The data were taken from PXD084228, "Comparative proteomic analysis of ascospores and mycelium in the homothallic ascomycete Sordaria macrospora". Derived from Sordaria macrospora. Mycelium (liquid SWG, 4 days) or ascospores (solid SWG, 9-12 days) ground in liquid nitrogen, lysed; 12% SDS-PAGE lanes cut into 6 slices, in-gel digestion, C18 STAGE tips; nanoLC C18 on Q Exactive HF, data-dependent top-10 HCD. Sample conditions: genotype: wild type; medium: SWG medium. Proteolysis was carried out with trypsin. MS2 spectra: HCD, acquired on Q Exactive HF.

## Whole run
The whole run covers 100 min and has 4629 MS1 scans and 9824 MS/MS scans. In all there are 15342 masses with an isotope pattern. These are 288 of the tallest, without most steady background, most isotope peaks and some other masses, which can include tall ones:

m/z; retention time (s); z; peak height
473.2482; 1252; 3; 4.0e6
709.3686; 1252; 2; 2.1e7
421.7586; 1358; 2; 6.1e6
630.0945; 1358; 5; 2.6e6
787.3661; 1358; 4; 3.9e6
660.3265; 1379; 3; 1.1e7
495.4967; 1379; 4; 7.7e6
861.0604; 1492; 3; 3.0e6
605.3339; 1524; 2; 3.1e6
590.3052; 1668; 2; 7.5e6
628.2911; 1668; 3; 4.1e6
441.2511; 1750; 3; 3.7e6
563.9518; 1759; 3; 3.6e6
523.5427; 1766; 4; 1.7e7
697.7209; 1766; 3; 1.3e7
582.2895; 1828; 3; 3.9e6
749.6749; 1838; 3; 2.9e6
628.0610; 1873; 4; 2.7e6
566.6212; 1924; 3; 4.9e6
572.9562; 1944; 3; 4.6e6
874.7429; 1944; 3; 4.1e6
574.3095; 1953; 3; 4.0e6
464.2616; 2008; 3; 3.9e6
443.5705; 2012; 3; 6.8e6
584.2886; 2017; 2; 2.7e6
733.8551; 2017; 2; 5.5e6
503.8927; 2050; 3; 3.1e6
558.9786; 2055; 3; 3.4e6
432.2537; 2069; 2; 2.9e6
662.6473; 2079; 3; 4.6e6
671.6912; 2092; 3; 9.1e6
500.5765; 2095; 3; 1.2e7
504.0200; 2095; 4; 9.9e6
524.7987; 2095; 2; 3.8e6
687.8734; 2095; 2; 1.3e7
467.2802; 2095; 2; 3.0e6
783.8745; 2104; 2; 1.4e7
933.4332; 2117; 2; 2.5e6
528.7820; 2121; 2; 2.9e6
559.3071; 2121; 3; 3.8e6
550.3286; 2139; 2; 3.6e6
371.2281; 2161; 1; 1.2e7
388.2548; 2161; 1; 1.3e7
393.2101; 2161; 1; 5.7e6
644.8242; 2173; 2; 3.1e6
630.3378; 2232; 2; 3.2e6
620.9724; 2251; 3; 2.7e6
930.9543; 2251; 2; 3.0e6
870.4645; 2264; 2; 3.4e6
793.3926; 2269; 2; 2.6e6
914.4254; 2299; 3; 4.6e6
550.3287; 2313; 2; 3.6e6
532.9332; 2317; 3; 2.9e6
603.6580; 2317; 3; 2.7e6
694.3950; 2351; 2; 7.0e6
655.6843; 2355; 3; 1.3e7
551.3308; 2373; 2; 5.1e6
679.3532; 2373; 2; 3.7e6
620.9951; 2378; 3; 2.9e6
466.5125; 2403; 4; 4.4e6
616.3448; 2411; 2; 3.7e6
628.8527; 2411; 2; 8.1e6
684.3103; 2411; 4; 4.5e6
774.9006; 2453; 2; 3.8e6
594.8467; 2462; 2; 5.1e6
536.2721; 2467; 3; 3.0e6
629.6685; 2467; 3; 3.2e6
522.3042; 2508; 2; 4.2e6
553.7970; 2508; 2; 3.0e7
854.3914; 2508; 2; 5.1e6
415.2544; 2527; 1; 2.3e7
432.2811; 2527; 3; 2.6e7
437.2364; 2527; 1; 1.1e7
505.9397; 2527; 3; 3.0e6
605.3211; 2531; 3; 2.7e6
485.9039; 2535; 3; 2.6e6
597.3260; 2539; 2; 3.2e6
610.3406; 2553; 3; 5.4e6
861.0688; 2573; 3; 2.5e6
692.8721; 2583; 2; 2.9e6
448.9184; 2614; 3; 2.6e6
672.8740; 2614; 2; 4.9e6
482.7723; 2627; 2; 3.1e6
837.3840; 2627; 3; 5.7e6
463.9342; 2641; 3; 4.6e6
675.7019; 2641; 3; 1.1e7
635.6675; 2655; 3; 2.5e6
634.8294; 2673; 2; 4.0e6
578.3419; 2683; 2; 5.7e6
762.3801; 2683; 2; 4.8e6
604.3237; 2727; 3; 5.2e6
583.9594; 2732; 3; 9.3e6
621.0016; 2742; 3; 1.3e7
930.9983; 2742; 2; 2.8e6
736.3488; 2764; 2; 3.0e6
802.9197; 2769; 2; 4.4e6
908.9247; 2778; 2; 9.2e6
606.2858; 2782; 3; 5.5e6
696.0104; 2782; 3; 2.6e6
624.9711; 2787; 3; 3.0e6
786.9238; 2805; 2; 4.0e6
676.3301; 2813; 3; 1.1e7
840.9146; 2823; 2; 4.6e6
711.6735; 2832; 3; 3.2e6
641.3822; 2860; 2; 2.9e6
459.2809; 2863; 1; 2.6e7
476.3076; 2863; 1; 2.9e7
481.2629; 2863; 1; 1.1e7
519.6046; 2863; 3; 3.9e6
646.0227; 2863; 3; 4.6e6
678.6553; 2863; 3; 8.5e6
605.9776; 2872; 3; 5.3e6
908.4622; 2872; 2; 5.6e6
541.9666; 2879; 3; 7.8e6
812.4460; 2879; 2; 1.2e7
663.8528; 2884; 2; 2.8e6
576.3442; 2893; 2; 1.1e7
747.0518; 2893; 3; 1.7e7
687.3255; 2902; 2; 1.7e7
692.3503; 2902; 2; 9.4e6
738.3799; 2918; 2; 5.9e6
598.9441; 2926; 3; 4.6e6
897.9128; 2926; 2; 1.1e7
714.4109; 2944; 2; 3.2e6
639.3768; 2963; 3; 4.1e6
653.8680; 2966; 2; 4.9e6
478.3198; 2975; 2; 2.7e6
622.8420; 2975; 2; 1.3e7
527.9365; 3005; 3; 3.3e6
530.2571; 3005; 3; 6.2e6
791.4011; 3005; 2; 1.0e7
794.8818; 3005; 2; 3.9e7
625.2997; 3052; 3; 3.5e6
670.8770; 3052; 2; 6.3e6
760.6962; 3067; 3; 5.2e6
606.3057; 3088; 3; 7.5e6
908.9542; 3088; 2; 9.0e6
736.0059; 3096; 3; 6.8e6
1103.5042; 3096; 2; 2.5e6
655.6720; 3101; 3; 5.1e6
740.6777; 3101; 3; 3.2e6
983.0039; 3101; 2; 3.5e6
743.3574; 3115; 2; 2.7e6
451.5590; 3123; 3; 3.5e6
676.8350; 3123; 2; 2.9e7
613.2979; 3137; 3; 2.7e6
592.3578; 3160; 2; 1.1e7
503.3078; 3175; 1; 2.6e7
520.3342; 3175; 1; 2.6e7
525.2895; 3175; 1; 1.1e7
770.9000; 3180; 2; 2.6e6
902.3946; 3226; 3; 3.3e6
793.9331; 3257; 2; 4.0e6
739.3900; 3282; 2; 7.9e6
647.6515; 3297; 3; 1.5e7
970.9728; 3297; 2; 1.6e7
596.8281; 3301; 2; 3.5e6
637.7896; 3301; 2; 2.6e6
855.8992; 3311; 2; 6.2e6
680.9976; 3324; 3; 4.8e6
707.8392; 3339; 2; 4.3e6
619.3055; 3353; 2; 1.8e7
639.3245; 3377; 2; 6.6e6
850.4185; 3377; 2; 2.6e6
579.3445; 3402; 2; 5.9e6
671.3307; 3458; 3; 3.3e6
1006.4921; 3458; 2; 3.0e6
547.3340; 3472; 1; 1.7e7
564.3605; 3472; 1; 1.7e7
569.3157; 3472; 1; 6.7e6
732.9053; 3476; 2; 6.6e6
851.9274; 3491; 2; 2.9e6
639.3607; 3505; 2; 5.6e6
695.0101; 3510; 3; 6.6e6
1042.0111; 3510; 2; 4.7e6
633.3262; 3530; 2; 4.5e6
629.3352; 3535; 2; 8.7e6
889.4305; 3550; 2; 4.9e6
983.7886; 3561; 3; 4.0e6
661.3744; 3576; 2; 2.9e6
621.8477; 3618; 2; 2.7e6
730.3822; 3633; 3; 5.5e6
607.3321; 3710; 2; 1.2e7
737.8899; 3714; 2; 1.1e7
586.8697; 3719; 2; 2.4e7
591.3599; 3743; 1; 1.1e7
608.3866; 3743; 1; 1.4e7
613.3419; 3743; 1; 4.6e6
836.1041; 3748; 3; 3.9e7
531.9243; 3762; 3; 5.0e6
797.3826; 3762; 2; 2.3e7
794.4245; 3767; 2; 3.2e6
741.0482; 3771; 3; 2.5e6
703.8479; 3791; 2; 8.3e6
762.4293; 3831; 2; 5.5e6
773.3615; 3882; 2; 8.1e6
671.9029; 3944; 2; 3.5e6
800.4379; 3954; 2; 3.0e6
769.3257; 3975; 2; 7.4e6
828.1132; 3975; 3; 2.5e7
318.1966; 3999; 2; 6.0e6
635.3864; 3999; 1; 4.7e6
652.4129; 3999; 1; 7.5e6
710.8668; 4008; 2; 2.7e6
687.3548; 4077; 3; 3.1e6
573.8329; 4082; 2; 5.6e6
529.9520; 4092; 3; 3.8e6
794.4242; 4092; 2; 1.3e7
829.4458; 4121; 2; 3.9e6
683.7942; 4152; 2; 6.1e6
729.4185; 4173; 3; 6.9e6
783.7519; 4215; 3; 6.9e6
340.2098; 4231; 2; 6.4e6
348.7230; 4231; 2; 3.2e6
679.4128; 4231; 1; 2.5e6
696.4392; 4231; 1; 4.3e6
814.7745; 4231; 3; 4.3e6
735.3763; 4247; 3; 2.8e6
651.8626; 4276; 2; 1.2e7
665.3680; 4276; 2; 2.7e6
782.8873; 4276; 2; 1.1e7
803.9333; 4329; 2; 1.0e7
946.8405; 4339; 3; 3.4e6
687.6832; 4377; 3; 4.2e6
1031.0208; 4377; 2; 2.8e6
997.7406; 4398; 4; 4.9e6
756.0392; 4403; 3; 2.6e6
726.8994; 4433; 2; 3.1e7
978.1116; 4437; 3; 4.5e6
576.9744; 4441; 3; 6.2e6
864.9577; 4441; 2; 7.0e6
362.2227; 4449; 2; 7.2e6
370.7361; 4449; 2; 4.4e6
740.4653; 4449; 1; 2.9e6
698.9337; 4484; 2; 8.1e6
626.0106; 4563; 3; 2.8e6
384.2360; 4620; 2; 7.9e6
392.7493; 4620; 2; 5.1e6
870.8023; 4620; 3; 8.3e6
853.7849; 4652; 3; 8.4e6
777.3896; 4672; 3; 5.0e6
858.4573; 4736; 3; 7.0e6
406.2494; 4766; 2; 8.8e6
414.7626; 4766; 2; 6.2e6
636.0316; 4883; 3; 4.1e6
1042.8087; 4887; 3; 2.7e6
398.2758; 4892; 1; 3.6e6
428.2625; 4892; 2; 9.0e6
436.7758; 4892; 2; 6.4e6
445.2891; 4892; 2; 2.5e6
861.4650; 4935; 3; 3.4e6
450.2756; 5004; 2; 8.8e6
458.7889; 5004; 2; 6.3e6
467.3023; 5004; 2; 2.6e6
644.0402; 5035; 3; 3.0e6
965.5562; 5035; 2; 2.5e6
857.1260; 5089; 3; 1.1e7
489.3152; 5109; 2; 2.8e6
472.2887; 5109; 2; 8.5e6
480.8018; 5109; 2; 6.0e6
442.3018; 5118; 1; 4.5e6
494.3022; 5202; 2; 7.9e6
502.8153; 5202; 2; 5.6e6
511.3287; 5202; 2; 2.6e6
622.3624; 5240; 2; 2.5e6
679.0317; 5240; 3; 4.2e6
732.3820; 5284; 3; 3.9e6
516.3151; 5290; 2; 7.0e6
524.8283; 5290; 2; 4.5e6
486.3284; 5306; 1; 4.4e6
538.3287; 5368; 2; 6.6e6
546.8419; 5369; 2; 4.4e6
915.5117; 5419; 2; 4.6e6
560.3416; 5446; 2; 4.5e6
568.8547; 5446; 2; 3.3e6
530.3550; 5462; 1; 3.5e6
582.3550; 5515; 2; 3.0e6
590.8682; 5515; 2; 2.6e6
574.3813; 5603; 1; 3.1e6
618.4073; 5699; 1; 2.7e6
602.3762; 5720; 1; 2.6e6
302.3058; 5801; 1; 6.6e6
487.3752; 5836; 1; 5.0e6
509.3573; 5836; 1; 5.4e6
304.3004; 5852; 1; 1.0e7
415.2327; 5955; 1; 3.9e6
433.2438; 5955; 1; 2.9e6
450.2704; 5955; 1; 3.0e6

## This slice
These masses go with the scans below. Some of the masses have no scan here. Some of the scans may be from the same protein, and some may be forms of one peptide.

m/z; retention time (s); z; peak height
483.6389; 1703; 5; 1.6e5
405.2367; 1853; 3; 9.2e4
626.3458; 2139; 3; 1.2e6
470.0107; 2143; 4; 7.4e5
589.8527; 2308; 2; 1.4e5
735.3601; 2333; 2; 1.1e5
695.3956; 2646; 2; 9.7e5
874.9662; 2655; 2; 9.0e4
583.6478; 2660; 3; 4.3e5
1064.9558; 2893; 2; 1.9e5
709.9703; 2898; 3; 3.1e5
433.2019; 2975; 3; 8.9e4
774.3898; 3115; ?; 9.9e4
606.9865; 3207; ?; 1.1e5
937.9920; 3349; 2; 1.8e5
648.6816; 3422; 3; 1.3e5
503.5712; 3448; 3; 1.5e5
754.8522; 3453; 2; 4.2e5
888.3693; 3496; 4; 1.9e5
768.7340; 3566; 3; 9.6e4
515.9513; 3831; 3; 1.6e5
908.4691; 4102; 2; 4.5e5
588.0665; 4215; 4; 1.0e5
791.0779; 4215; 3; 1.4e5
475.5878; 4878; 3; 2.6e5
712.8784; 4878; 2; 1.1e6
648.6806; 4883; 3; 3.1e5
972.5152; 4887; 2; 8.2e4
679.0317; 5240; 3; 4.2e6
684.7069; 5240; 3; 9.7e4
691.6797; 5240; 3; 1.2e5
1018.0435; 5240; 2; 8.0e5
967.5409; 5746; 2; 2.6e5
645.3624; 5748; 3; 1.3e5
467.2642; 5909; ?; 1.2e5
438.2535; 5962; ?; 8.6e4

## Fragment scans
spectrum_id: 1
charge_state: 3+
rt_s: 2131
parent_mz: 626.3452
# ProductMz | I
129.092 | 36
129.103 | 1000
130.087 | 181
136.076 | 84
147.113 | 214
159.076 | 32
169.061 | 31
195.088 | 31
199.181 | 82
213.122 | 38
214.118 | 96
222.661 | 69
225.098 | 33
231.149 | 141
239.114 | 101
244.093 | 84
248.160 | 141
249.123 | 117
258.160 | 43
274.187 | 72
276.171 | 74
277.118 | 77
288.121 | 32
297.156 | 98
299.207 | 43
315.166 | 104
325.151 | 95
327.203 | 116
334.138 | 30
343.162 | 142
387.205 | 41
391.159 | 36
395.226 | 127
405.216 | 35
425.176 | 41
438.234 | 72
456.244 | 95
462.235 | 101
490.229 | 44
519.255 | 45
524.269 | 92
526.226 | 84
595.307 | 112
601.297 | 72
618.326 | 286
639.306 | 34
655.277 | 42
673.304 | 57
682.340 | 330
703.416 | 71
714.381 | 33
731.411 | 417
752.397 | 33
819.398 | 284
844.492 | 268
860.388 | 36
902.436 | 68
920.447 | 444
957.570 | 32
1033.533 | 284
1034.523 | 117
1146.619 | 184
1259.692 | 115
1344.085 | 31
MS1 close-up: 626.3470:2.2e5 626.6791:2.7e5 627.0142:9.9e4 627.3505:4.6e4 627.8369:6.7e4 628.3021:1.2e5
Ranking:
#1 KFEGGVIIITHSAEFTK - 0.99
From: Elongation factor 3 (SMACR_03040, A0A8S8ZNZ7)
Matched peaks:
m/z 147.11: y1
m/z 248.16: y2
m/z 395.23: y3
m/z 524.27: y4
m/z 595.31: y5
m/z 682.34: y6
m/z 819.40: y7
m/z 920.45: y8
m/z 1033.53: y9
m/z 1146.62: y10
m/z 1259.69: y11
m/z 276.17: b2
m/z 405.22: b3
m/z 462.24: b4
m/z 519.26: b5
m/z 618.33: b6
m/z 731.41: b7
m/z 844.49: b8
m/z 957.57: b9
m/z 129.10: y1-H2O
m/z 130.09: y1-NH3
m/z 902.44: y8-H2O
m/z 258.16: b2-H2O
m/z 387.21: b3-H2O
m/z 601.30: b6-NH3
m/z 714.38: b7-NH3
m/z 703.42: a7
m/z 159.08: int. SA
m/z 214.12: int. GGV
m/z 225.10: int. HS
m/z 239.11: int. TH
m/z 244.09: int. EGG
m/z 249.12: int. FT
m/z 277.12: int. FE
m/z 288.12: int. SAE
m/z 327.20: int. GGVI
m/z 334.14: int. FEG
m/z 343.16: int. EGGV
m/z 391.16: int. FEGG
m/z 425.18: int. HSAE

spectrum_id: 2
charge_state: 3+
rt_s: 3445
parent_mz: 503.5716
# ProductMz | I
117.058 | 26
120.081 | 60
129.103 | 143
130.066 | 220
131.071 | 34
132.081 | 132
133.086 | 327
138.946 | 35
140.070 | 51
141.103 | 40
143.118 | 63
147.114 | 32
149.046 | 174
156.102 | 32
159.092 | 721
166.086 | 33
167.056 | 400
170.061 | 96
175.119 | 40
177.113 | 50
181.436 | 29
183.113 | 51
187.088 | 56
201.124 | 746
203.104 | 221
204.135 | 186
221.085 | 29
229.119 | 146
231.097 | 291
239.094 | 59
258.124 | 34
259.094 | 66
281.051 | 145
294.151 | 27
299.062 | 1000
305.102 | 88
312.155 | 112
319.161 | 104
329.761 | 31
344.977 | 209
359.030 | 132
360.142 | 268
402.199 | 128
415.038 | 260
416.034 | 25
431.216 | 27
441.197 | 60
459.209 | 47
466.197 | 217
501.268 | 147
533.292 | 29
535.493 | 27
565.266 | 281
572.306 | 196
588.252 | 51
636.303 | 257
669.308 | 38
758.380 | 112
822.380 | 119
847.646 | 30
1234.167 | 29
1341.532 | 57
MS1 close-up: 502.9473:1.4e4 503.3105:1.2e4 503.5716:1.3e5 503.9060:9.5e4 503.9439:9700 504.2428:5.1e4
Ranking:
#1 DLTEEVWAVM(ox)DGK - 0.99
From: Elongation factor 3 (SMACR_03040, A0A8S8ZNZ7)
Matched peaks:
m/z 147.11: y1
m/z 204.14: y2
m/z 319.16: y3
m/z 466.20: y4
m/z 565.27: y5
m/z 636.30: y6
m/z 822.38: y7
m/z 229.12: b2
m/z 459.21: b4
m/z 588.25: b5
m/z 129.10: y1-H2O
m/z 402.20: y4-CH4SO
m/z 501.27: y5-CH4SO
m/z 572.31: y6-CH4SO
m/z 758.38: y7-CH4SO
m/z 312.16: b3-H2O
m/z 441.20: b4-H2O
m/z 669.31: b6-H2O
m/z 201.12: a2
m/z 431.22: a4
m/z 360.14: int. TEE
m/z 159.09: Imm-W

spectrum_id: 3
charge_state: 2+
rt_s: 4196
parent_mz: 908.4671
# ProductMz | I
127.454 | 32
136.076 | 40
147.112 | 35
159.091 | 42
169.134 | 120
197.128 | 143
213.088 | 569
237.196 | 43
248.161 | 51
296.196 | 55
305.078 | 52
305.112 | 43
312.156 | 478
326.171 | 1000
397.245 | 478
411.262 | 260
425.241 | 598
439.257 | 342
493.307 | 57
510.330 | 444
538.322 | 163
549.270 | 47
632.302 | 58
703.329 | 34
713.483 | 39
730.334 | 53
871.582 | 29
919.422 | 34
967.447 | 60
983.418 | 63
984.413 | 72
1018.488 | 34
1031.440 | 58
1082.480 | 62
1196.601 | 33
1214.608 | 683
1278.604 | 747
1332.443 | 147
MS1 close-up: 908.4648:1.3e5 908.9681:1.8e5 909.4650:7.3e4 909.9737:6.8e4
Ranking:
#1 VPDLIPVVSEAM(ox)WDTK - 0.99
From: Elongation factor 3 (SMACR_03040, A0A8S8ZNZ7)
Matched peaks:
m/z 147.11: y1
m/z 248.16: y2
m/z 549.27: y4
m/z 983.42: y8
m/z 1082.48: y9
m/z 1278.60: y11
m/z 197.13: b2
m/z 312.16: b3
m/z 425.24: b4
m/z 538.32: b5
m/z 632.30: y5-CH4SO
m/z 919.42: y8-CH4SO
m/z 1018.49: y9-CH4SO
m/z 1214.61: y11-CH4SO
m/z 169.13: a2
m/z 397.25: a4
m/z 510.33: a5
m/z 296.20: int. PVV
m/z 326.17: int. PDL
m/z 439.26: int. PDLI
m/z 159.09: Imm-W
m/z 984.41: y8 isotope

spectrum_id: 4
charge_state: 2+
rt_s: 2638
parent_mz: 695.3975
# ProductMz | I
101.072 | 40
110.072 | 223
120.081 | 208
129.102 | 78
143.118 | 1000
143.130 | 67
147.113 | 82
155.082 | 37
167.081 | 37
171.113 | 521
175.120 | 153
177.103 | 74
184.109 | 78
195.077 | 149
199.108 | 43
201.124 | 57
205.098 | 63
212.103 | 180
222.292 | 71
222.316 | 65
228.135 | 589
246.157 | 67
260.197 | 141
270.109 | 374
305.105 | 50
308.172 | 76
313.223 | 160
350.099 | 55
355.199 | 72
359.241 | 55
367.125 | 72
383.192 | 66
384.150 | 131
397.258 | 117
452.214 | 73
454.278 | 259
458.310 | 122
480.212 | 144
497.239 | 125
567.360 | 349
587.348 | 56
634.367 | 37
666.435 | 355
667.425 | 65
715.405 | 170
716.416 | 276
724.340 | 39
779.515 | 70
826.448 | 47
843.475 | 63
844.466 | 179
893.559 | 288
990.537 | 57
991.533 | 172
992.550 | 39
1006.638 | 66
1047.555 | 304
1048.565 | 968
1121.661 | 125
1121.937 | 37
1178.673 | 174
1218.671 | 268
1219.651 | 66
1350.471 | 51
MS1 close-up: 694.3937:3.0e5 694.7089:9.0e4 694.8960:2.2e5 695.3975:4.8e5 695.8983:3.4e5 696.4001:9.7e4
Ranking:
#1 NPGDINIVLGHLK - 0.99
From: Elongation factor 3 (SMACR_03040, A0A8S8ZNZ7)
Matched peaks:
m/z 147.11: y1
m/z 260.20: y2
m/z 397.26: y3
m/z 454.28: y4
m/z 567.36: y5
m/z 666.44: y6
m/z 779.52: y7
m/z 893.56: y8
m/z 1006.64: y9
m/z 1121.66: y10
m/z 1178.67: y11
m/z 212.10: b2
m/z 384.15: b4
m/z 497.24: b5
m/z 129.10: y1-H2O
m/z 195.08: b2-NH3
m/z 367.13: b4-NH3
m/z 480.21: b5-NH3
m/z 184.11: a2
m/z 270.11: int. PGD
m/z 308.17: int. LGH
m/z 383.19: int. PGDI
m/z 110.07: Imm-H

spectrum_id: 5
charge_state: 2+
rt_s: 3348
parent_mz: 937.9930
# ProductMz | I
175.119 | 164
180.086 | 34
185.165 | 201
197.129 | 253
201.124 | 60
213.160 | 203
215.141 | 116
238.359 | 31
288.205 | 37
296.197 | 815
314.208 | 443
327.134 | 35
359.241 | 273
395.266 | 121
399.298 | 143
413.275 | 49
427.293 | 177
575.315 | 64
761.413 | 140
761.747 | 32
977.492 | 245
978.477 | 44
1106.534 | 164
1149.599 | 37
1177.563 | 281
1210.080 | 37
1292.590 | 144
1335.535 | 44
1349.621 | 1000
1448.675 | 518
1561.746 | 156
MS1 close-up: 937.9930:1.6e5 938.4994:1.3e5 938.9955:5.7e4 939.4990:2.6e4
Ranking:
#1 LTVIVGDAESESVTDALR - 0.99
From: Elongation factor 3 (SMACR_03040, A0A8S8ZNZ7)
Matched peaks:
m/z 175.12: y1
m/z 288.21: y2
m/z 359.24: y3
m/z 575.32: y5
m/z 761.41: y7
m/z 977.49: y9
m/z 1106.53: y10
m/z 1177.56: y11
m/z 1292.59: y12
m/z 1349.62: y13
m/z 1448.68: y14
m/z 215.14: b2
m/z 314.21: b3
m/z 427.29: b4
m/z 197.13: b2-H2O
m/z 296.20: b3-H2O
m/z 399.30: a4
m/z 185.17: int. VI-CO
m/z 201.12: int. TV
m/z 213.16: int. VI
m/z 413.28: int. TVIV

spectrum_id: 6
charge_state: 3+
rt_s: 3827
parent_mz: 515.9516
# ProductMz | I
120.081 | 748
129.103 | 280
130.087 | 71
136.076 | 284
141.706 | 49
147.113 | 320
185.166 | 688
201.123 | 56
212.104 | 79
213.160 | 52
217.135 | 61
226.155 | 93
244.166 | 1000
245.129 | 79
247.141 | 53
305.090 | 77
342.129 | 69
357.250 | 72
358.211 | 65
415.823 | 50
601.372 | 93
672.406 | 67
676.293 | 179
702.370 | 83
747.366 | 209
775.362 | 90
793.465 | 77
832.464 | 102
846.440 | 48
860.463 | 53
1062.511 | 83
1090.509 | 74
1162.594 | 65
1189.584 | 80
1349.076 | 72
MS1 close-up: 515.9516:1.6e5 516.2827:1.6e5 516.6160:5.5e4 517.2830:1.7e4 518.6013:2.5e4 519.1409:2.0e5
Ranking:
#1 LVDDPNVVAPFLPK with a sodium ion in place of a proton (+21.982 Da); the site is not settled - 0.90
From: Elongation factor 3 (SMACR_03040, A0A8S8ZNZ7)
Matched peaks:
m/z 147.11: y1
m/z 244.17: y2
m/z 357.25: y3
m/z 601.37: y5
m/z 672.41: y6
m/z 213.16: b2
m/z 676.29: b6
m/z 775.36: b7
m/z 1189.58: b11
m/z 129.10: y1-H2O
m/z 130.09: y1-NH3
m/z 226.16: y2-H2O
m/z 185.17: a2
m/z 747.37: a7
m/z 212.10: int. PN
m/z 217.14: int. PF-CO
m/z 245.13: int. PF
m/z 358.21: int. PFL
m/z 120.08: Imm-F

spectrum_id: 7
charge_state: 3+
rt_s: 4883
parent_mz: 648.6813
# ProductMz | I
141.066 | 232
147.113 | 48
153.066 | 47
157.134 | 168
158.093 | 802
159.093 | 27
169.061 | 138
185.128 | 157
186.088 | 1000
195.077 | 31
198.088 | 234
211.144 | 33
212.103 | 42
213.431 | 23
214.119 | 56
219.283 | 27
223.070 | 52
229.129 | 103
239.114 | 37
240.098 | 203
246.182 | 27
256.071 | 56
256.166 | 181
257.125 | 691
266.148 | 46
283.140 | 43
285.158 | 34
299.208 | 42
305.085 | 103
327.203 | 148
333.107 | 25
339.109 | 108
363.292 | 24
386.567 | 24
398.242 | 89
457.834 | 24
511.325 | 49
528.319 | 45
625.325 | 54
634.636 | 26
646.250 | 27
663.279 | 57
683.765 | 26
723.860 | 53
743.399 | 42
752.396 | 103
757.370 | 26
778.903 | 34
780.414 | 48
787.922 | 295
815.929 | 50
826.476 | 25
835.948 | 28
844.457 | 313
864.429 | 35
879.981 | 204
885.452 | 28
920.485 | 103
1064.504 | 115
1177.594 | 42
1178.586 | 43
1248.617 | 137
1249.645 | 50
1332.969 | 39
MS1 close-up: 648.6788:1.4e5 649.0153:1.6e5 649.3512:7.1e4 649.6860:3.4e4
Ranking:
#1 NAAIAAALAIAEAINPNAVK + a calcium ion in place of two protons (+37.947 Da) (site open) - 0.90
From: Elongation factor 3 (SMACR_03040, A0A8S8ZNZ7)
Matched peaks:
m/z 147.11: y1
m/z 246.18: y2
m/z 528.32: y5
m/z 826.48: y8
m/z 1064.50: y10
m/z 1177.59: y11
m/z 1248.62: y12
m/z 752.40: y15^2
m/z 787.92: y16^2
m/z 844.46: y17^2
m/z 879.98: y18^2
m/z 186.09: b2
m/z 257.13: b3
m/z 299.21: y3-H2O
m/z 625.33: y6-NH3
m/z 743.40: y15-H2O^2
m/z 778.90: y16-H2O^2
m/z 835.95: y17-NH3^2
m/z 169.06: b2-NH3
m/z 239.11: b3-H2O
m/z 240.10: b3-NH3
m/z 158.09: a2
m/z 229.13: a3
m/z 157.13: int. AI-CO
m/z 185.13: int. AI
m/z 212.10: int. NP
m/z 214.12: int. AAA
m/z 256.17: int. AAI
m/z 283.14: int. PNA
m/z 285.16: int. NAV
m/z 327.20: int. AAIA

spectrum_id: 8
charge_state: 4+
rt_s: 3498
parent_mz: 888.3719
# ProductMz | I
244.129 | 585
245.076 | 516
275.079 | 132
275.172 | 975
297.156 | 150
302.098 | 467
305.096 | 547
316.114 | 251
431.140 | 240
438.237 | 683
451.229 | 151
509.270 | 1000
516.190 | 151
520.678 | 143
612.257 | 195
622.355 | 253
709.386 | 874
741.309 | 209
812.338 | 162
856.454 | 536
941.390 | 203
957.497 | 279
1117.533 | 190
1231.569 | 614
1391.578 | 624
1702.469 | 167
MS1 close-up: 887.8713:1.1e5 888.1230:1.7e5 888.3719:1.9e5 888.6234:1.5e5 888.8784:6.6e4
Ranking:
#1 AATPGAAEADEAEADDEEGEDLC(cam)NC(cam)TFSLAYGAK as its M+2 isotope - 0.90
From: Elongation factor 3 (SMACR_03040, A0A8S8ZNZ7)
Matched peaks:
m/z 275.17: y3
m/z 438.24: y4
m/z 509.27: y5
m/z 622.36: y6
m/z 709.39: y7
m/z 856.45: y8
m/z 957.50: y9
m/z 1117.53: y10
m/z 1231.57: y11
m/z 244.13: b3
m/z 451.23: b6-H2O
m/z 245.08: int. DE
m/z 275.08: int. C(cam)N
m/z 297.16: int. PGAA
m/z 302.10: int. ADD
m/z 316.11: int. EAD
m/z 431.14: int. EADD

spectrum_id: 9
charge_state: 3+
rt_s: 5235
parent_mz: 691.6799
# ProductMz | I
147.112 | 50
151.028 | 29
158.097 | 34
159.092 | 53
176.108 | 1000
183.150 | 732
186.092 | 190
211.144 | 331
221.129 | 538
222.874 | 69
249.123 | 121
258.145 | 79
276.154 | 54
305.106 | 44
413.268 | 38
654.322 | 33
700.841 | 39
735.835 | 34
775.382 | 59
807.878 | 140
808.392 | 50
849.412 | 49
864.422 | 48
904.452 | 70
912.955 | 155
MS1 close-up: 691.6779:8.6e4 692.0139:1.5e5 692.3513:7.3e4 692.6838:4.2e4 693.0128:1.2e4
Ranking:
#1 FTPIVDYVAAVAGQLVDEK with a calcium ion in place of two protons (+37.947 Da); the site is not settled - 0.40
#2 none of these - 0.60
From: Elongation factor 3 (SMACR_03040, A0A8S8ZNZ7), if the peptide is right
Matched peaks:
m/z 147.11: y1
m/z 276.15: y2
m/z 700.84: y13^2
m/z 807.88: y15^2
m/z 864.42: y16^2
m/z 912.96: y17^2
m/z 249.12: b2
m/z 258.15: y2-H2O
m/z 904.45: y17-NH3^2
m/z 221.13: a2

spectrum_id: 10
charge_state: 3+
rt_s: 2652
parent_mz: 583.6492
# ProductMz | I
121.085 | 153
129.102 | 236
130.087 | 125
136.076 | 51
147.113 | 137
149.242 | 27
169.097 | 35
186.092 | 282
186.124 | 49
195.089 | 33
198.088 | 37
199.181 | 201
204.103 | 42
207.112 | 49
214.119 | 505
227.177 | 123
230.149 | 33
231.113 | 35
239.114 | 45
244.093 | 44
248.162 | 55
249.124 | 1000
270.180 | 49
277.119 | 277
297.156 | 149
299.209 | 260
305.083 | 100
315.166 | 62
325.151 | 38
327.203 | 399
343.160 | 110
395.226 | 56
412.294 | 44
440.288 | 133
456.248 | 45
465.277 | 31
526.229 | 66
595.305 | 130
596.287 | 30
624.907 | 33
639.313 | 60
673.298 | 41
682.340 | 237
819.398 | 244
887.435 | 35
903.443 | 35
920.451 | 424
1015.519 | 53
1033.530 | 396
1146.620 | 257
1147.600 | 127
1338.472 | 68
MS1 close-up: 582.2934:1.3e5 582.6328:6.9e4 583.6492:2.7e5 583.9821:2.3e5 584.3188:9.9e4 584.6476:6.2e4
Against scan 1, this peptide measures about 128.09 Da lighter. Recurring here: that scan's y2, y3, y5, y6, y7, y8, y9 and y10.
Ranking:
#1 FEGGVIIITHSAEFTK - 0.99
From: Elongation factor 3 (SMACR_03040, A0A8S8ZNZ7)
Matched peaks:
m/z 147.11: y1
m/z 248.16: y2
m/z 395.23: y3
m/z 595.31: y5
m/z 682.34: y6
m/z 819.40: y7
m/z 920.45: y8
m/z 1033.53: y9
m/z 1146.62: y10
m/z 277.12: b2
m/z 129.10: y1-H2O
m/z 130.09: y1-NH3
m/z 230.15: y2-H2O
m/z 1015.52: y9-H2O
m/z 249.12: a2
m/z 199.18: int. II-CO
m/z 214.12: int. GGV
m/z 227.18: int. II
m/z 239.11: int. TH
m/z 244.09: int. EGG
m/z 270.18: int. GVI
m/z 327.20: int. GGVI
m/z 343.16: int. EGGV

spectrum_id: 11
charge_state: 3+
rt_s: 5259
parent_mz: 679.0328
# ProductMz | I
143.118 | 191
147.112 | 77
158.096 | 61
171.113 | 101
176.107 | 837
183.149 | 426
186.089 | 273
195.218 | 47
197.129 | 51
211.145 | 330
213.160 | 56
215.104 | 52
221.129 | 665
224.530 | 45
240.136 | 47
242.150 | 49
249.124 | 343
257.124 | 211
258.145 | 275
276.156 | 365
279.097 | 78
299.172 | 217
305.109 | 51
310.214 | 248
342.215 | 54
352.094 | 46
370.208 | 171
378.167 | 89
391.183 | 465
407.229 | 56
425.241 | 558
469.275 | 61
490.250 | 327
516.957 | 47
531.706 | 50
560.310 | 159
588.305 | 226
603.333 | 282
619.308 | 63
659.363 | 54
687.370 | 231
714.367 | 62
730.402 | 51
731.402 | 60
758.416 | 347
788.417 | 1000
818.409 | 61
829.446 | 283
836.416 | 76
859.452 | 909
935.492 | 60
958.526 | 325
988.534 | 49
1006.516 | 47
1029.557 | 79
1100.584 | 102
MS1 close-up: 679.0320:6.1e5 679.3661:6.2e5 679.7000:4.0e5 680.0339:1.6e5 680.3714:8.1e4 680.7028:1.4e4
Ranking:
#1 FTPIVDYVAAVAGQLVDEK - 0.99
From: Elongation factor 3 (SMACR_03040, A0A8S8ZNZ7)
Matched peaks:
m/z 147.11: y1
m/z 276.16: y2
m/z 391.18: y3
m/z 490.25: y4
m/z 603.33: y5
m/z 731.40: y6
m/z 788.42: y7
m/z 859.45: y8
m/z 958.53: y9
m/z 1029.56: y10
m/z 1100.58: y11
m/z 249.12: b2
m/z 836.42: b7
m/z 935.49: b8
m/z 1006.52: b9
m/z 258.15: y2-H2O
m/z 714.37: y6-NH3
m/z 818.41: b7-H2O
m/z 221.13: a2
m/z 143.12: int. VA-CO
m/z 171.11: int. VA
m/z 183.15: int. PI-CO
m/z 186.09: int. GQ
m/z 211.15: int. PI
m/z 213.16: int. IV
m/z 215.10: int. VD
m/z 242.15: int. QL
m/z 257.12: int. AGQ
m/z 279.10: int. DY
m/z 299.17: int. GQL
m/z 310.21: int. PIV
m/z 370.21: int. AGQL
m/z 378.17: int. VDY
m/z 425.24: int. PIVD
m/z 588.31: int. PIVDY
m/z 687.37: int. PIVDYV

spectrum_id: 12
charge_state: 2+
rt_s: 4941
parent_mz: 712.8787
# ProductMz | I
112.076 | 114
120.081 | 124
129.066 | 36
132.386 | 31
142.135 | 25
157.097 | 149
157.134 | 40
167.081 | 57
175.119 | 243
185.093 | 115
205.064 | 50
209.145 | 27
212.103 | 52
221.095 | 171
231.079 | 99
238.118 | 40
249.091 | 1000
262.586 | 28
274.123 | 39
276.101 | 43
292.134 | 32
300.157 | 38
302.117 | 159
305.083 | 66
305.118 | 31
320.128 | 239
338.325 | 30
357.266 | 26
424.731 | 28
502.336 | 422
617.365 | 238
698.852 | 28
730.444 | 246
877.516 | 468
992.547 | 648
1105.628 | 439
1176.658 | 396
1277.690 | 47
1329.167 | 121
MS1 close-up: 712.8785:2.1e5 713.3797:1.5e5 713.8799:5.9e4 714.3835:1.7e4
Ranking:
#1 M(ox)TALDFIDTLIR - 0.99
From: Elongation factor 3 (SMACR_03040, A0A8S8ZNZ7)
Matched peaks:
m/z 175.12: y1
m/z 502.34: y4
m/z 617.37: y5
m/z 730.44: y6
m/z 877.52: y7
m/z 992.55: y8
m/z 1105.63: y9
m/z 1176.66: y10
m/z 249.09: b2
m/z 320.13: b3
m/z 185.09: b2-CH4SO
m/z 231.08: b2-H2O
m/z 302.12: b3-H2O
m/z 221.10: a2
m/z 292.13: a3
m/z 300.16: int. ALD
m/z 120.08: Imm-F

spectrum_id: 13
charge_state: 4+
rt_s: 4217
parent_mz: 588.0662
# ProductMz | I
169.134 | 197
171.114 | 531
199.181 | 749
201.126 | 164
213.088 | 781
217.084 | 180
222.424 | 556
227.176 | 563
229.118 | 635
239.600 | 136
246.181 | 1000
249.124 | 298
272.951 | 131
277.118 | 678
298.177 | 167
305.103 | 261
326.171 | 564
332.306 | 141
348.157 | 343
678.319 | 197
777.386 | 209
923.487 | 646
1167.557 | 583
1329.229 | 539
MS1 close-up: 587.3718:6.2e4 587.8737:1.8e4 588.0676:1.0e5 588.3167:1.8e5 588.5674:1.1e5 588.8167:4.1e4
Ranking:
#1 AVFEAPDILLLDEPTNHLDVK - 0.60
#2 none of these - 0.40
From: Elongation factor 3 (SMACR_03040, A0A8S8ZNZ7), if the peptide is right
Matched peaks:
m/z 246.18: y2
m/z 923.49: y8
m/z 1167.56: y10
m/z 171.11: b2
m/z 326.17: int. PDI
m/z 348.16: int. FEA
m/z 678.32: int. PTNHLD

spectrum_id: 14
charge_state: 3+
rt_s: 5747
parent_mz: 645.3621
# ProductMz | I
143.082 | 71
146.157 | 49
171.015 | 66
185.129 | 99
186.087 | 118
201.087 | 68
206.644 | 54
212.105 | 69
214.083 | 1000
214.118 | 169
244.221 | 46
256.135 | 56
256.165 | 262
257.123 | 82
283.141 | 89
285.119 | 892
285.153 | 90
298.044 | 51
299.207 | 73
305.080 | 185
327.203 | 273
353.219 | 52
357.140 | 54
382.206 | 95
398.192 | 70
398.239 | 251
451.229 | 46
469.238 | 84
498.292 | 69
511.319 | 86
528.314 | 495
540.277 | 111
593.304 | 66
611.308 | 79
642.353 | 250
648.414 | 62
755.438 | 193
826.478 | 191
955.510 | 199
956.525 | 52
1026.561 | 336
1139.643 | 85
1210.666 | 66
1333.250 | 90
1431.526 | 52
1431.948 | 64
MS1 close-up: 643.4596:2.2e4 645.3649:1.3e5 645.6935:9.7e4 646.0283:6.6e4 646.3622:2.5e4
Ranking:
#1 (fo)-NAAIAAALAIAEAINPNAVK - 0.85
#2 none of these - 0.15
From: Elongation factor 3 (SMACR_03040, A0A8S8ZNZ7)
Matched peaks:
m/z 528.31: y5
m/z 642.35: y6
m/z 755.44: y7
m/z 826.48: y8
m/z 955.51: y9
m/z 1026.56: y10
m/z 1139.64: y11
m/z 1210.67: y12
m/z 214.08: b2
m/z 285.12: b3
m/z 469.24: b5
m/z 540.28: b6
m/z 611.31: b7
m/z 299.21: y3-H2O
m/z 451.23: b5-H2O
m/z 593.30: b7-H2O
m/z 186.09: a2
m/z 257.12: a3
m/z 143.08: int. AA
m/z 185.13: int. AI
m/z 201.09: int. AE
m/z 212.11: int. NP
m/z 214.12: int. AAA
m/z 256.17: int. AAI
m/z 283.14: int. PNA
m/z 285.15: int. NAV
m/z 327.20: int. AAIA
m/z 382.21: int. PNAV

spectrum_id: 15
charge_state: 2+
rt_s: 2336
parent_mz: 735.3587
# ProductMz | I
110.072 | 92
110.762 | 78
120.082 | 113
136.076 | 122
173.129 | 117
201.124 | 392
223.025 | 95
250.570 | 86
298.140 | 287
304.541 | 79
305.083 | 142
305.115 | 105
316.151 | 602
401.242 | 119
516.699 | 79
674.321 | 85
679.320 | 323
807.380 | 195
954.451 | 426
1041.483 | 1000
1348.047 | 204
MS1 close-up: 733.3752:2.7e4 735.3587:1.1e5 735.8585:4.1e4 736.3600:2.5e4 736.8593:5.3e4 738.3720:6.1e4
Ranking:
#1 ISDISFQC(cam)SLGSR - 0.99
From: Elongation factor 3 (SMACR_03040, A0A8S8ZNZ7)
Matched peaks:
m/z 679.32: y6
m/z 807.38: y7
m/z 954.45: y8
m/z 1041.48: y9
m/z 201.12: b2
m/z 316.15: b3
m/z 298.14: b3-H2O
m/z 173.13: a2
m/z 120.08: Imm-F

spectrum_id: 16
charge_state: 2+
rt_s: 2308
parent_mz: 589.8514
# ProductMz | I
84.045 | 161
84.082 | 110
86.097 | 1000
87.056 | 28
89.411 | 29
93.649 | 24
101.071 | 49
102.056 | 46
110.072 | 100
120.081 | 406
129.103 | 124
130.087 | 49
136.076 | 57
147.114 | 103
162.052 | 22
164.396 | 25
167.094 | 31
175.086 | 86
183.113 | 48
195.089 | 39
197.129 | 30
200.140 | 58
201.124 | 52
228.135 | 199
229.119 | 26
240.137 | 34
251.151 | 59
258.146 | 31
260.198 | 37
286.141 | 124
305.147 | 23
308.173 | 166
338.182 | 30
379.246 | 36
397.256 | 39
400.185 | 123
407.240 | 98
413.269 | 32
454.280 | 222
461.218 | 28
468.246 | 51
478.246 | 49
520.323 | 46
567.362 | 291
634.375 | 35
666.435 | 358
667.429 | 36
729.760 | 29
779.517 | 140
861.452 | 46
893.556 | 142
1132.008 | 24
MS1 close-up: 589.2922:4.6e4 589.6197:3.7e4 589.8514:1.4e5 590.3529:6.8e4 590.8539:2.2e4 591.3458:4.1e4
Compared with scan 4, the neutral mass is about 211.09 Da lighter. The peaks in common include that scan's y1, y2, y3, y4, y5, y6, y7 and y8. Shifted by that mass: scan 4's b5 to 286.14 (b3 here).
Ranking:
#1 GDINIVLGHLK - 0.99
From: Elongation factor 3 (SMACR_03040, A0A8S8ZNZ7)
Matched peaks:
m/z 147.11: y1
m/z 260.20: y2
m/z 397.26: y3
m/z 454.28: y4
m/z 567.36: y5
m/z 666.44: y6
m/z 779.52: y7
m/z 893.56: y8
m/z 286.14: b3
m/z 400.19: b4
m/z 129.10: y1-H2O
m/z 130.09: y1-NH3
m/z 379.25: y3-H2O
m/z 258.15: a3
m/z 167.09: int. GH-CO
m/z 195.09: int. GH
m/z 200.14: int. IN-CO
m/z 201.12: int. DI-CO
m/z 228.14: int. IN
m/z 229.12: int. DI
m/z 251.15: int. HL
m/z 308.17: int. LGH
m/z 407.24: int. VLGH
m/z 84.08: Imm-K-NH3
m/z 86.10: Imm-L/I
m/z 87.06: Imm-N
m/z 110.07: Imm-H

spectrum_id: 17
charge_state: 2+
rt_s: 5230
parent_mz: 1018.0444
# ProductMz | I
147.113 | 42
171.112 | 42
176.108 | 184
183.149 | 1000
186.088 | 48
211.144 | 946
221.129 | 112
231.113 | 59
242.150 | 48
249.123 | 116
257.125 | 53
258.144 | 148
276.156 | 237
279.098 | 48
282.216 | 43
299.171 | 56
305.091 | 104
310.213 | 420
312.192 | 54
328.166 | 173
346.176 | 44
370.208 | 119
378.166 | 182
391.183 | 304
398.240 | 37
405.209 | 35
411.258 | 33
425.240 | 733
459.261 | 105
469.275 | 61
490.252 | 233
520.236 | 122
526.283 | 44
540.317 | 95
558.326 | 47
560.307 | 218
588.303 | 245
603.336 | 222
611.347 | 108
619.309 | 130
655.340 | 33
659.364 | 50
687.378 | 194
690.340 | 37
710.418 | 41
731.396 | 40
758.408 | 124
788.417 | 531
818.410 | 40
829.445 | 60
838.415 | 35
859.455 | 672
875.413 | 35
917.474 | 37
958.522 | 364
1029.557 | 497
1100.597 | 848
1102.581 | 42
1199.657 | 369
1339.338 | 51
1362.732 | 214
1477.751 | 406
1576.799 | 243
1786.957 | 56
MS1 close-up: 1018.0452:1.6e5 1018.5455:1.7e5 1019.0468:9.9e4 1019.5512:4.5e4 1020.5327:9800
Same neutral mass as scan 11, in a different charge state and at about the same time. The peaks in common include that scan's y4, y5, y6, y7, y8, y9, y10 and y11.
Ranking:
#1 FTPIVDYVAAVAGQLVDEK - 0.99
From: Elongation factor 3 (SMACR_03040, A0A8S8ZNZ7)
Matched peaks:
m/z 147.11: y1
m/z 276.16: y2
m/z 391.18: y3
m/z 490.25: y4
m/z 603.34: y5
m/z 731.40: y6
m/z 788.42: y7
m/z 859.46: y8
m/z 958.52: y9
m/z 1029.56: y10
m/z 1100.60: y11
m/z 1199.66: y12
m/z 1362.73: y13
m/z 1477.75: y14
m/z 1786.96: y17
m/z 249.12: b2
m/z 346.18: b3
m/z 459.26: b4
m/z 558.33: b5
m/z 258.14: y2-H2O
m/z 231.11: b2-H2O
m/z 328.17: b3-H2O
m/z 540.32: b5-H2O
m/z 655.34: b6-H2O
m/z 818.41: b7-H2O
m/z 917.47: b8-H2O
m/z 221.13: a2
m/z 171.11: int. VA
m/z 183.15: int. PI-CO
m/z 186.09: int. GQ
m/z 211.14: int. PI
m/z 242.15: int. QL
m/z 257.13: int. AGQ
m/z 279.10: int. DY
m/z 299.17: int. GQL
m/z 310.21: int. PIV
m/z 312.19: int. TPI
m/z 370.21: int. AGQL
m/z 378.17: int. VDY
m/z 398.24: int. GQLV
m/z 411.26: int. TPIV
m/z 425.24: int. PIVD
m/z 588.30: int. PIVDY

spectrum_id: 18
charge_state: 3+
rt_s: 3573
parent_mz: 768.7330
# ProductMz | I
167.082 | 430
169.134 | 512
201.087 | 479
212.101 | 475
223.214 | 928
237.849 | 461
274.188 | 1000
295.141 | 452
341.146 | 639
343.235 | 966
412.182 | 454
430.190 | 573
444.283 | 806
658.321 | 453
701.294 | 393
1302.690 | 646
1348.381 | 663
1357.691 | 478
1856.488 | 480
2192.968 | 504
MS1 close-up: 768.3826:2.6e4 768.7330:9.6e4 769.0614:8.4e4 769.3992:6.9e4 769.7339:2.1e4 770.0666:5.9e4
Ranking:
#1 EASAAVASFIN(deam)GRIEDLDTPVK - 0.60
#2 none of these - 0.40
From: Elongation factor 3 (SMACR_03040, A0A8S8ZNZ7), if the peptide is right
Matched peaks:
m/z 343.24: y3
m/z 444.28: y4
m/z 1357.69: y12
m/z 201.09: b2
m/z 430.19: b5
m/z 341.15: b4-H2O
m/z 412.18: b5-H2O

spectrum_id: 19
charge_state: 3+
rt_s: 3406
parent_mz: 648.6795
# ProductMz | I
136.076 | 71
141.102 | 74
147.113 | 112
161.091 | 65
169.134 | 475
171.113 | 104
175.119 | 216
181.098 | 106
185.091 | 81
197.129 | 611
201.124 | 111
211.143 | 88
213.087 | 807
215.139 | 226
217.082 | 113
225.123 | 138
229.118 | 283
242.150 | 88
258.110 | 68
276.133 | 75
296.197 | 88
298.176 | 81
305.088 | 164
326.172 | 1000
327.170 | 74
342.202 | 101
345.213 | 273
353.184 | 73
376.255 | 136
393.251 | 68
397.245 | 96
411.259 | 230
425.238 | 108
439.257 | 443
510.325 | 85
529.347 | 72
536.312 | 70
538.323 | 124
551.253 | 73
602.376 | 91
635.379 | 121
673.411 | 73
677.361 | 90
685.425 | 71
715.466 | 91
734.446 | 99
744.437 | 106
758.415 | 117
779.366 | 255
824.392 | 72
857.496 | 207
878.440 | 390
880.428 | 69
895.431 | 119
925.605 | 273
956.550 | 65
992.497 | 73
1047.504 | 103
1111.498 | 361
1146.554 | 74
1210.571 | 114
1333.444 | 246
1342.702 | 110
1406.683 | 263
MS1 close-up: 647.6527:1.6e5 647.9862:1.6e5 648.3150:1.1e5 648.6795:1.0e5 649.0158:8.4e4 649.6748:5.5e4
Against scan 3, the neutral mass is about 128.10 Da heavier. The peaks in common include scan 3's b2, b4, b5 and y1. Moved by the same mass: scan 3's y2 to 376.26 (y3 here), y4 to 677.36 (y5 here), y8 to 1111.50 (y9 here), y9 to 1210.57 (y10 here), y11 to 1406.68 (y12 here).
Ranking:
#1 VPDLIPVVSEAM(ox)WDTKK - 0.99
From: Elongation factor 3 (SMACR_03040, A0A8S8ZNZ7)
Matched peaks:
m/z 147.11: y1
m/z 376.26: y3
m/z 677.36: y5
m/z 824.39: y6
m/z 895.43: y7
m/z 1111.50: y9
m/z 1210.57: y10
m/z 1406.68: y12
m/z 197.13: b2
m/z 425.24: b4
m/z 538.32: b5
m/z 635.38: b6
m/z 734.45: b7
m/z 1047.50: y9-CH4SO
m/z 1342.70: y12-CH4SO
m/z 169.13: a2
m/z 397.25: a4
m/z 510.33: a5
m/z 296.20: int. PVV
m/z 326.17: int. PDL
m/z 342.20: int. DLI
m/z 439.26: int. PDLI
m/z 536.31: int. PDLIP

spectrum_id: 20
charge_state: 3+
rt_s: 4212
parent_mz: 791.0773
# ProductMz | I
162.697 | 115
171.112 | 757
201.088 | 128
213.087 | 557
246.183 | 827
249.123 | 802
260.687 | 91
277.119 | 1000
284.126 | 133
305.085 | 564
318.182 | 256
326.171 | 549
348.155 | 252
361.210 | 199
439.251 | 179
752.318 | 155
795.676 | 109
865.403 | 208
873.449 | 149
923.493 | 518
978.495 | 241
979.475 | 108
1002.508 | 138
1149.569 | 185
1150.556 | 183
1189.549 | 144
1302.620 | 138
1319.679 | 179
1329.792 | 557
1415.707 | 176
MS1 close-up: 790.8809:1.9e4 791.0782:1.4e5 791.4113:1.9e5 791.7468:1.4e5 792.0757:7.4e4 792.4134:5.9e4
Ranking:
#1 AVFEAPDILLLDEPTNHLDVK and a sodium ion in place of a proton (+21.982 Da), position not fixed by the fragments - 0.40
#2 none of these - 0.60
From: Elongation factor 3 (SMACR_03040, A0A8S8ZNZ7), if the peptide is right
Matched peaks:
m/z 246.18: y2
m/z 361.21: y3
m/z 923.49: y8
m/z 171.11: b2
m/z 318.18: b3
m/z 752.32: b7
m/z 865.40: b8
m/z 978.50: b9
m/z 1319.68: b12
m/z 1149.57: y10-H2O
m/z 1150.56: y10-NH3
m/z 284.13: int. APD
m/z 326.17: int. PDI
m/z 439.25: int. PDIL

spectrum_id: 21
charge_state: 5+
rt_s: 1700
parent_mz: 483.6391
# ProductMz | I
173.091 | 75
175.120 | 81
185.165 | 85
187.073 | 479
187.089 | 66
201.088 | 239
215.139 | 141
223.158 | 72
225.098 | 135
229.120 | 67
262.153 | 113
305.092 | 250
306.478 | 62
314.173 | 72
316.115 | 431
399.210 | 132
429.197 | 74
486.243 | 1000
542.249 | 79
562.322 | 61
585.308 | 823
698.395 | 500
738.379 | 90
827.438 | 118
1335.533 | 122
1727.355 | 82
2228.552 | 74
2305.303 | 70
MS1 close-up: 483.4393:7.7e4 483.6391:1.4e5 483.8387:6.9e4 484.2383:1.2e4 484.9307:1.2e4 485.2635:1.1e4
Ranking:
#1 KEIETHC(cam)ANFGLDAELVSHSR as its M+1 isotope - 0.90
From: Elongation factor 3 (SMACR_03040, A0A8S8ZNZ7)
Matched peaks:
m/z 175.12: y1
m/z 262.15: y2
m/z 399.21: y3
m/z 486.24: y4
m/z 585.31: y5
m/z 698.40: y6
m/z 827.44: y7
m/z 738.38: b6
m/z 542.25: b9^2
m/z 173.09: int. AE-CO
m/z 187.07: int. DA
m/z 201.09: int. AE
m/z 225.10: int. SH
m/z 229.12: int. LD
m/z 314.17: int. AEL
m/z 316.12: int. DAE
m/z 429.20: int. LDAE

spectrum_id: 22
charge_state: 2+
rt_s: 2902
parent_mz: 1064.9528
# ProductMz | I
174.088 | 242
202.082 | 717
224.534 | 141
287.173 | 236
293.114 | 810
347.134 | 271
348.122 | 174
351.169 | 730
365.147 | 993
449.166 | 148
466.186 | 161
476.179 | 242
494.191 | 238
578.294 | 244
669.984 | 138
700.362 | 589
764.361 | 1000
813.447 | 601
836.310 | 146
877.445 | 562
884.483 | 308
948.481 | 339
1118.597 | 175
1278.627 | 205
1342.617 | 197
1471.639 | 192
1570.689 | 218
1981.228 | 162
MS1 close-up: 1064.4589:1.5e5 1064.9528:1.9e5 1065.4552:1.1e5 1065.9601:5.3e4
Ranking:
#1 NSYEYEC(cam)SFALGENIGM(ox)K as its M+1 isotope - 0.99
From: Elongation factor 3 (SMACR_03040, A0A8S8ZNZ7)
Matched peaks:
m/z 351.17: y3
m/z 578.29: y5
m/z 764.36: y7
m/z 877.45: y8
m/z 948.48: y9
m/z 1342.62: y12
m/z 1471.64: y13
m/z 202.08: b2
m/z 365.15: b3
m/z 494.19: b4
m/z 287.17: y3-CH4SO
m/z 700.36: y7-CH4SO
m/z 813.45: y8-CH4SO
m/z 884.48: y9-CH4SO
m/z 347.13: b3-H2O
m/z 348.12: b3-NH3
m/z 476.18: b4-H2O
m/z 174.09: a2
m/z 293.11: int. YE

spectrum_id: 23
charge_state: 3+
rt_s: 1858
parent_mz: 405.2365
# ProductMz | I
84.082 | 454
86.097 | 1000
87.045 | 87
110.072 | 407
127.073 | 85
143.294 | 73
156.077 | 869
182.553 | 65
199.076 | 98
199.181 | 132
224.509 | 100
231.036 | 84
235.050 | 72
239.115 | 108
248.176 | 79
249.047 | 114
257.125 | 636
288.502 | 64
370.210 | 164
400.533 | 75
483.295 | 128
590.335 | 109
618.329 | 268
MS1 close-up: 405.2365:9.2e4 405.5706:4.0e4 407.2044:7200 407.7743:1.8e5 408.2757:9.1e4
Relative to scan 1, this peptide measures about 663.33 Da lighter. Shared peaks include scan 1's b6. Moved by the same mass: that scan's y7 to 156.08 (y1 here), y8 to 257.13 (y2 here), y9 to 370.21 (y3 here), y10 to 483.30 (y4 here).
Ranking:
#1 KFEGGVIIITH - 0.99
From: Elongation factor 3 (SMACR_03040, A0A8S8ZNZ7)
Matched peaks:
m/z 156.08: y1
m/z 257.13: y2
m/z 370.21: y3
m/z 483.30: y4
m/z 618.33: b6
m/z 239.12: y2-H2O
m/z 248.18: a2
m/z 590.34: a6
m/z 84.08: Imm-K-NH3
m/z 86.10: Imm-L/I
m/z 110.07: Imm-H

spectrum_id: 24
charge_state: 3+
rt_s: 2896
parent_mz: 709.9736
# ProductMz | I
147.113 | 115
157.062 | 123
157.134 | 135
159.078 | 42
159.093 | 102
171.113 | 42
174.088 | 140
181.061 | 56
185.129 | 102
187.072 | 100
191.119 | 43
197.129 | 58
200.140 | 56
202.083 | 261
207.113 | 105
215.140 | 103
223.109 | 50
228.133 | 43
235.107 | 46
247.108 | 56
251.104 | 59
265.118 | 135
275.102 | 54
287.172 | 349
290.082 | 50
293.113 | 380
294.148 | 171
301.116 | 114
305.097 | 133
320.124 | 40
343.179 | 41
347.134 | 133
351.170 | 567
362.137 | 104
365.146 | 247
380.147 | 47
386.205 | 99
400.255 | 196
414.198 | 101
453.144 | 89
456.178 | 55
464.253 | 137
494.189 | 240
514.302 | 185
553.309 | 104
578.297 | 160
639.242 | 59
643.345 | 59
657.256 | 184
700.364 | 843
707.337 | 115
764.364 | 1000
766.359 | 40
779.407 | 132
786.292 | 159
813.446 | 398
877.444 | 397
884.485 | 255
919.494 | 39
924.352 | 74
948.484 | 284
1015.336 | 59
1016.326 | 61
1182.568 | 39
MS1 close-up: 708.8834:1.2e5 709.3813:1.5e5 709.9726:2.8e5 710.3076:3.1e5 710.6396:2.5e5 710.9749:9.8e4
Ranking:
#1 NSYEYEC(cam)SFALGENIGM(ox)K - 0.99
From: Elongation factor 3 (SMACR_03040, A0A8S8ZNZ7)
Matched peaks:
m/z 147.11: y1
m/z 294.15: y2
m/z 351.17: y3
m/z 464.25: y4
m/z 578.30: y5
m/z 707.34: y6
m/z 764.36: y7
m/z 877.44: y8
m/z 948.48: y9
m/z 1182.57: y11
m/z 202.08: b2
m/z 365.15: b3
m/z 494.19: b4
m/z 657.26: b5
m/z 786.29: b6
m/z 287.17: y3-CH4SO
m/z 400.26: y4-CH4SO
m/z 514.30: y5-CH4SO
m/z 643.35: y6-CH4SO
m/z 700.36: y7-CH4SO
m/z 813.45: y8-CH4SO
m/z 884.49: y9-CH4SO
m/z 347.13: b3-H2O
m/z 639.24: b5-H2O
m/z 1015.34: b8-H2O
m/z 1016.33: b8-NH3
m/z 174.09: a2
m/z 157.13: int. AL-CO
m/z 159.08: int. GE-CO
m/z 171.11: int. LG
m/z 185.13: int. AL
m/z 187.07: int. GE
m/z 200.14: int. NI-CO
m/z 207.11: int. SF-CO
m/z 223.11: int. SY-CO
m/z 228.13: int. NI
m/z 235.11: int. SF
m/z 251.10: int. SY
m/z 265.12: int. YE-CO
m/z 275.10: int. YE-H2O
m/z 290.08: int. EC(cam)
m/z 293.11: int. YE
m/z 301.12: int. GEN
m/z 362.14: int. SYE-H2O
m/z 380.15: int. SYE
m/z 414.20: int. LGEN
m/z 453.14: int. YEC(cam)
m/z 456.18: int. YEY

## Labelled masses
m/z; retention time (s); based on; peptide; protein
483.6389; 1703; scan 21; KEIETHC(cam)ANFGLDAELVSHSR as its M+1 isotope; Elongation factor 3 (A0A8S8ZNZ7)
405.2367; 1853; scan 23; KFEGGVIIITH; Elongation factor 3 (A0A8S8ZNZ7)
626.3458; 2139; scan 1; KFEGGVIIITHSAEFTK; Elongation factor 3 (A0A8S8ZNZ7)
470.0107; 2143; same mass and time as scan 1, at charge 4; KFEGGVIIITHSAEFTK; Elongation factor 3 (A0A8S8ZNZ7)
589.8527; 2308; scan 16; GDINIVLGHLK; Elongation factor 3 (A0A8S8ZNZ7)
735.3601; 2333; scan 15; ISDISFQC(cam)SLGSR; Elongation factor 3 (A0A8S8ZNZ7)
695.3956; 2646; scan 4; NPGDINIVLGHLK; Elongation factor 3 (A0A8S8ZNZ7)
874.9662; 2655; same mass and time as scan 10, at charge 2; FEGGVIIITHSAEFTK; Elongation factor 3 (A0A8S8ZNZ7)
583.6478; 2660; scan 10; FEGGVIIITHSAEFTK; Elongation factor 3 (A0A8S8ZNZ7)
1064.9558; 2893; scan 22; NSYEYEC(cam)SFALGENIGM(ox)K as its M+1 isotope; Elongation factor 3 (A0A8S8ZNZ7)
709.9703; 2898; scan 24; NSYEYEC(cam)SFALGENIGM(ox)K; Elongation factor 3 (A0A8S8ZNZ7)
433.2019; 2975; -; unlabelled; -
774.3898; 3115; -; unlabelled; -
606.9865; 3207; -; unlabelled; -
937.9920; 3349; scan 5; LTVIVGDAESESVTDALR; Elongation factor 3 (A0A8S8ZNZ7)
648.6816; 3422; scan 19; VPDLIPVVSEAM(ox)WDTKK; Elongation factor 3 (A0A8S8ZNZ7)
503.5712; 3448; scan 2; DLTEEVWAVM(ox)DGK; Elongation factor 3 (A0A8S8ZNZ7)
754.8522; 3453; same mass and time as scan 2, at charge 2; DLTEEVWAVM(ox)DGK; Elongation factor 3 (A0A8S8ZNZ7)
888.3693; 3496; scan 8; AATPGAAEADEAEADDEEGEDLC(cam)NC(cam)TFSLAYGAK as its M+2 isotope; Elongation factor 3 (A0A8S8ZNZ7)
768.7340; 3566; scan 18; EASAAVASFIN(deam)GRIEDLDTPVK (uncertain); Elongation factor 3 (A0A8S8ZNZ7), if the peptide is right
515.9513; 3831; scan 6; LVDDPNVVAPFLPK with a sodium ion in place of a proton (+21.982 Da) (unlocalised); Elongation factor 3 (A0A8S8ZNZ7)
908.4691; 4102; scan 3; VPDLIPVVSEAM(ox)WDTK; Elongation factor 3 (A0A8S8ZNZ7)
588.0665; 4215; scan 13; AVFEAPDILLLDEPTNHLDVK (uncertain); Elongation factor 3 (A0A8S8ZNZ7), if the peptide is right
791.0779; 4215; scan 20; AVFEAPDILLLDEPTNHLDVK and a sodium ion in place of a proton (+21.982 Da), position not fixed by the fragments (only a guess); Elongation factor 3 (A0A8S8ZNZ7), if the peptide is right
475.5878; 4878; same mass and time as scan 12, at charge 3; M(ox)TALDFIDTLIR; Elongation factor 3 (A0A8S8ZNZ7)
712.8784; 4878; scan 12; M(ox)TALDFIDTLIR; Elongation factor 3 (A0A8S8ZNZ7)
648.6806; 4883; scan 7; NAAIAAALAIAEAINPNAVK with a calcium ion in place of two protons (+37.947 Da); the site is not settled; Elongation factor 3 (A0A8S8ZNZ7)
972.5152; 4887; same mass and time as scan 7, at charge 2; NAAIAAALAIAEAINPNAVK + a calcium ion in place of two protons (+37.947 Da) (site open); Elongation factor 3 (A0A8S8ZNZ7)
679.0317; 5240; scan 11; FTPIVDYVAAVAGQLVDEK; Elongation factor 3 (A0A8S8ZNZ7)
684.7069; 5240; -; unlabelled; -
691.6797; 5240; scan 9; FTPIVDYVAAVAGQLVDEK + a calcium ion in place of two protons (+37.947 Da) (site open) (only a guess); Elongation factor 3 (A0A8S8ZNZ7), if the peptide is right
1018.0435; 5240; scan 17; FTPIVDYVAAVAGQLVDEK; Elongation factor 3 (A0A8S8ZNZ7)
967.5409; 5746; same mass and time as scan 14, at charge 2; (fo)-NAAIAAALAIAEAINPNAVK; Elongation factor 3 (A0A8S8ZNZ7)
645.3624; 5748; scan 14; (fo)-NAAIAAALAIAEAINPNAVK; Elongation factor 3 (A0A8S8ZNZ7)
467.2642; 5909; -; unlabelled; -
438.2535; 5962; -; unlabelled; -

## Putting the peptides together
- Scans 1, 2, 3, 4, 5, 6, 7, 8, 10, 11, 12, 14, 15, 16, 17, 19, 21, 22, 23 and 24: 17 peptides of Elongation factor 3 (SMACR_03040, A0A8S8ZNZ7). These scans cover residues 114-133, 153-164, 174-190, 282-295, 339-351, 365-383, 398-415, 417-450, 696-708, 820-837, 885-905 and 953-982 of its 1056 residues. Scans 9, 13, 18 and 20 may belong here too.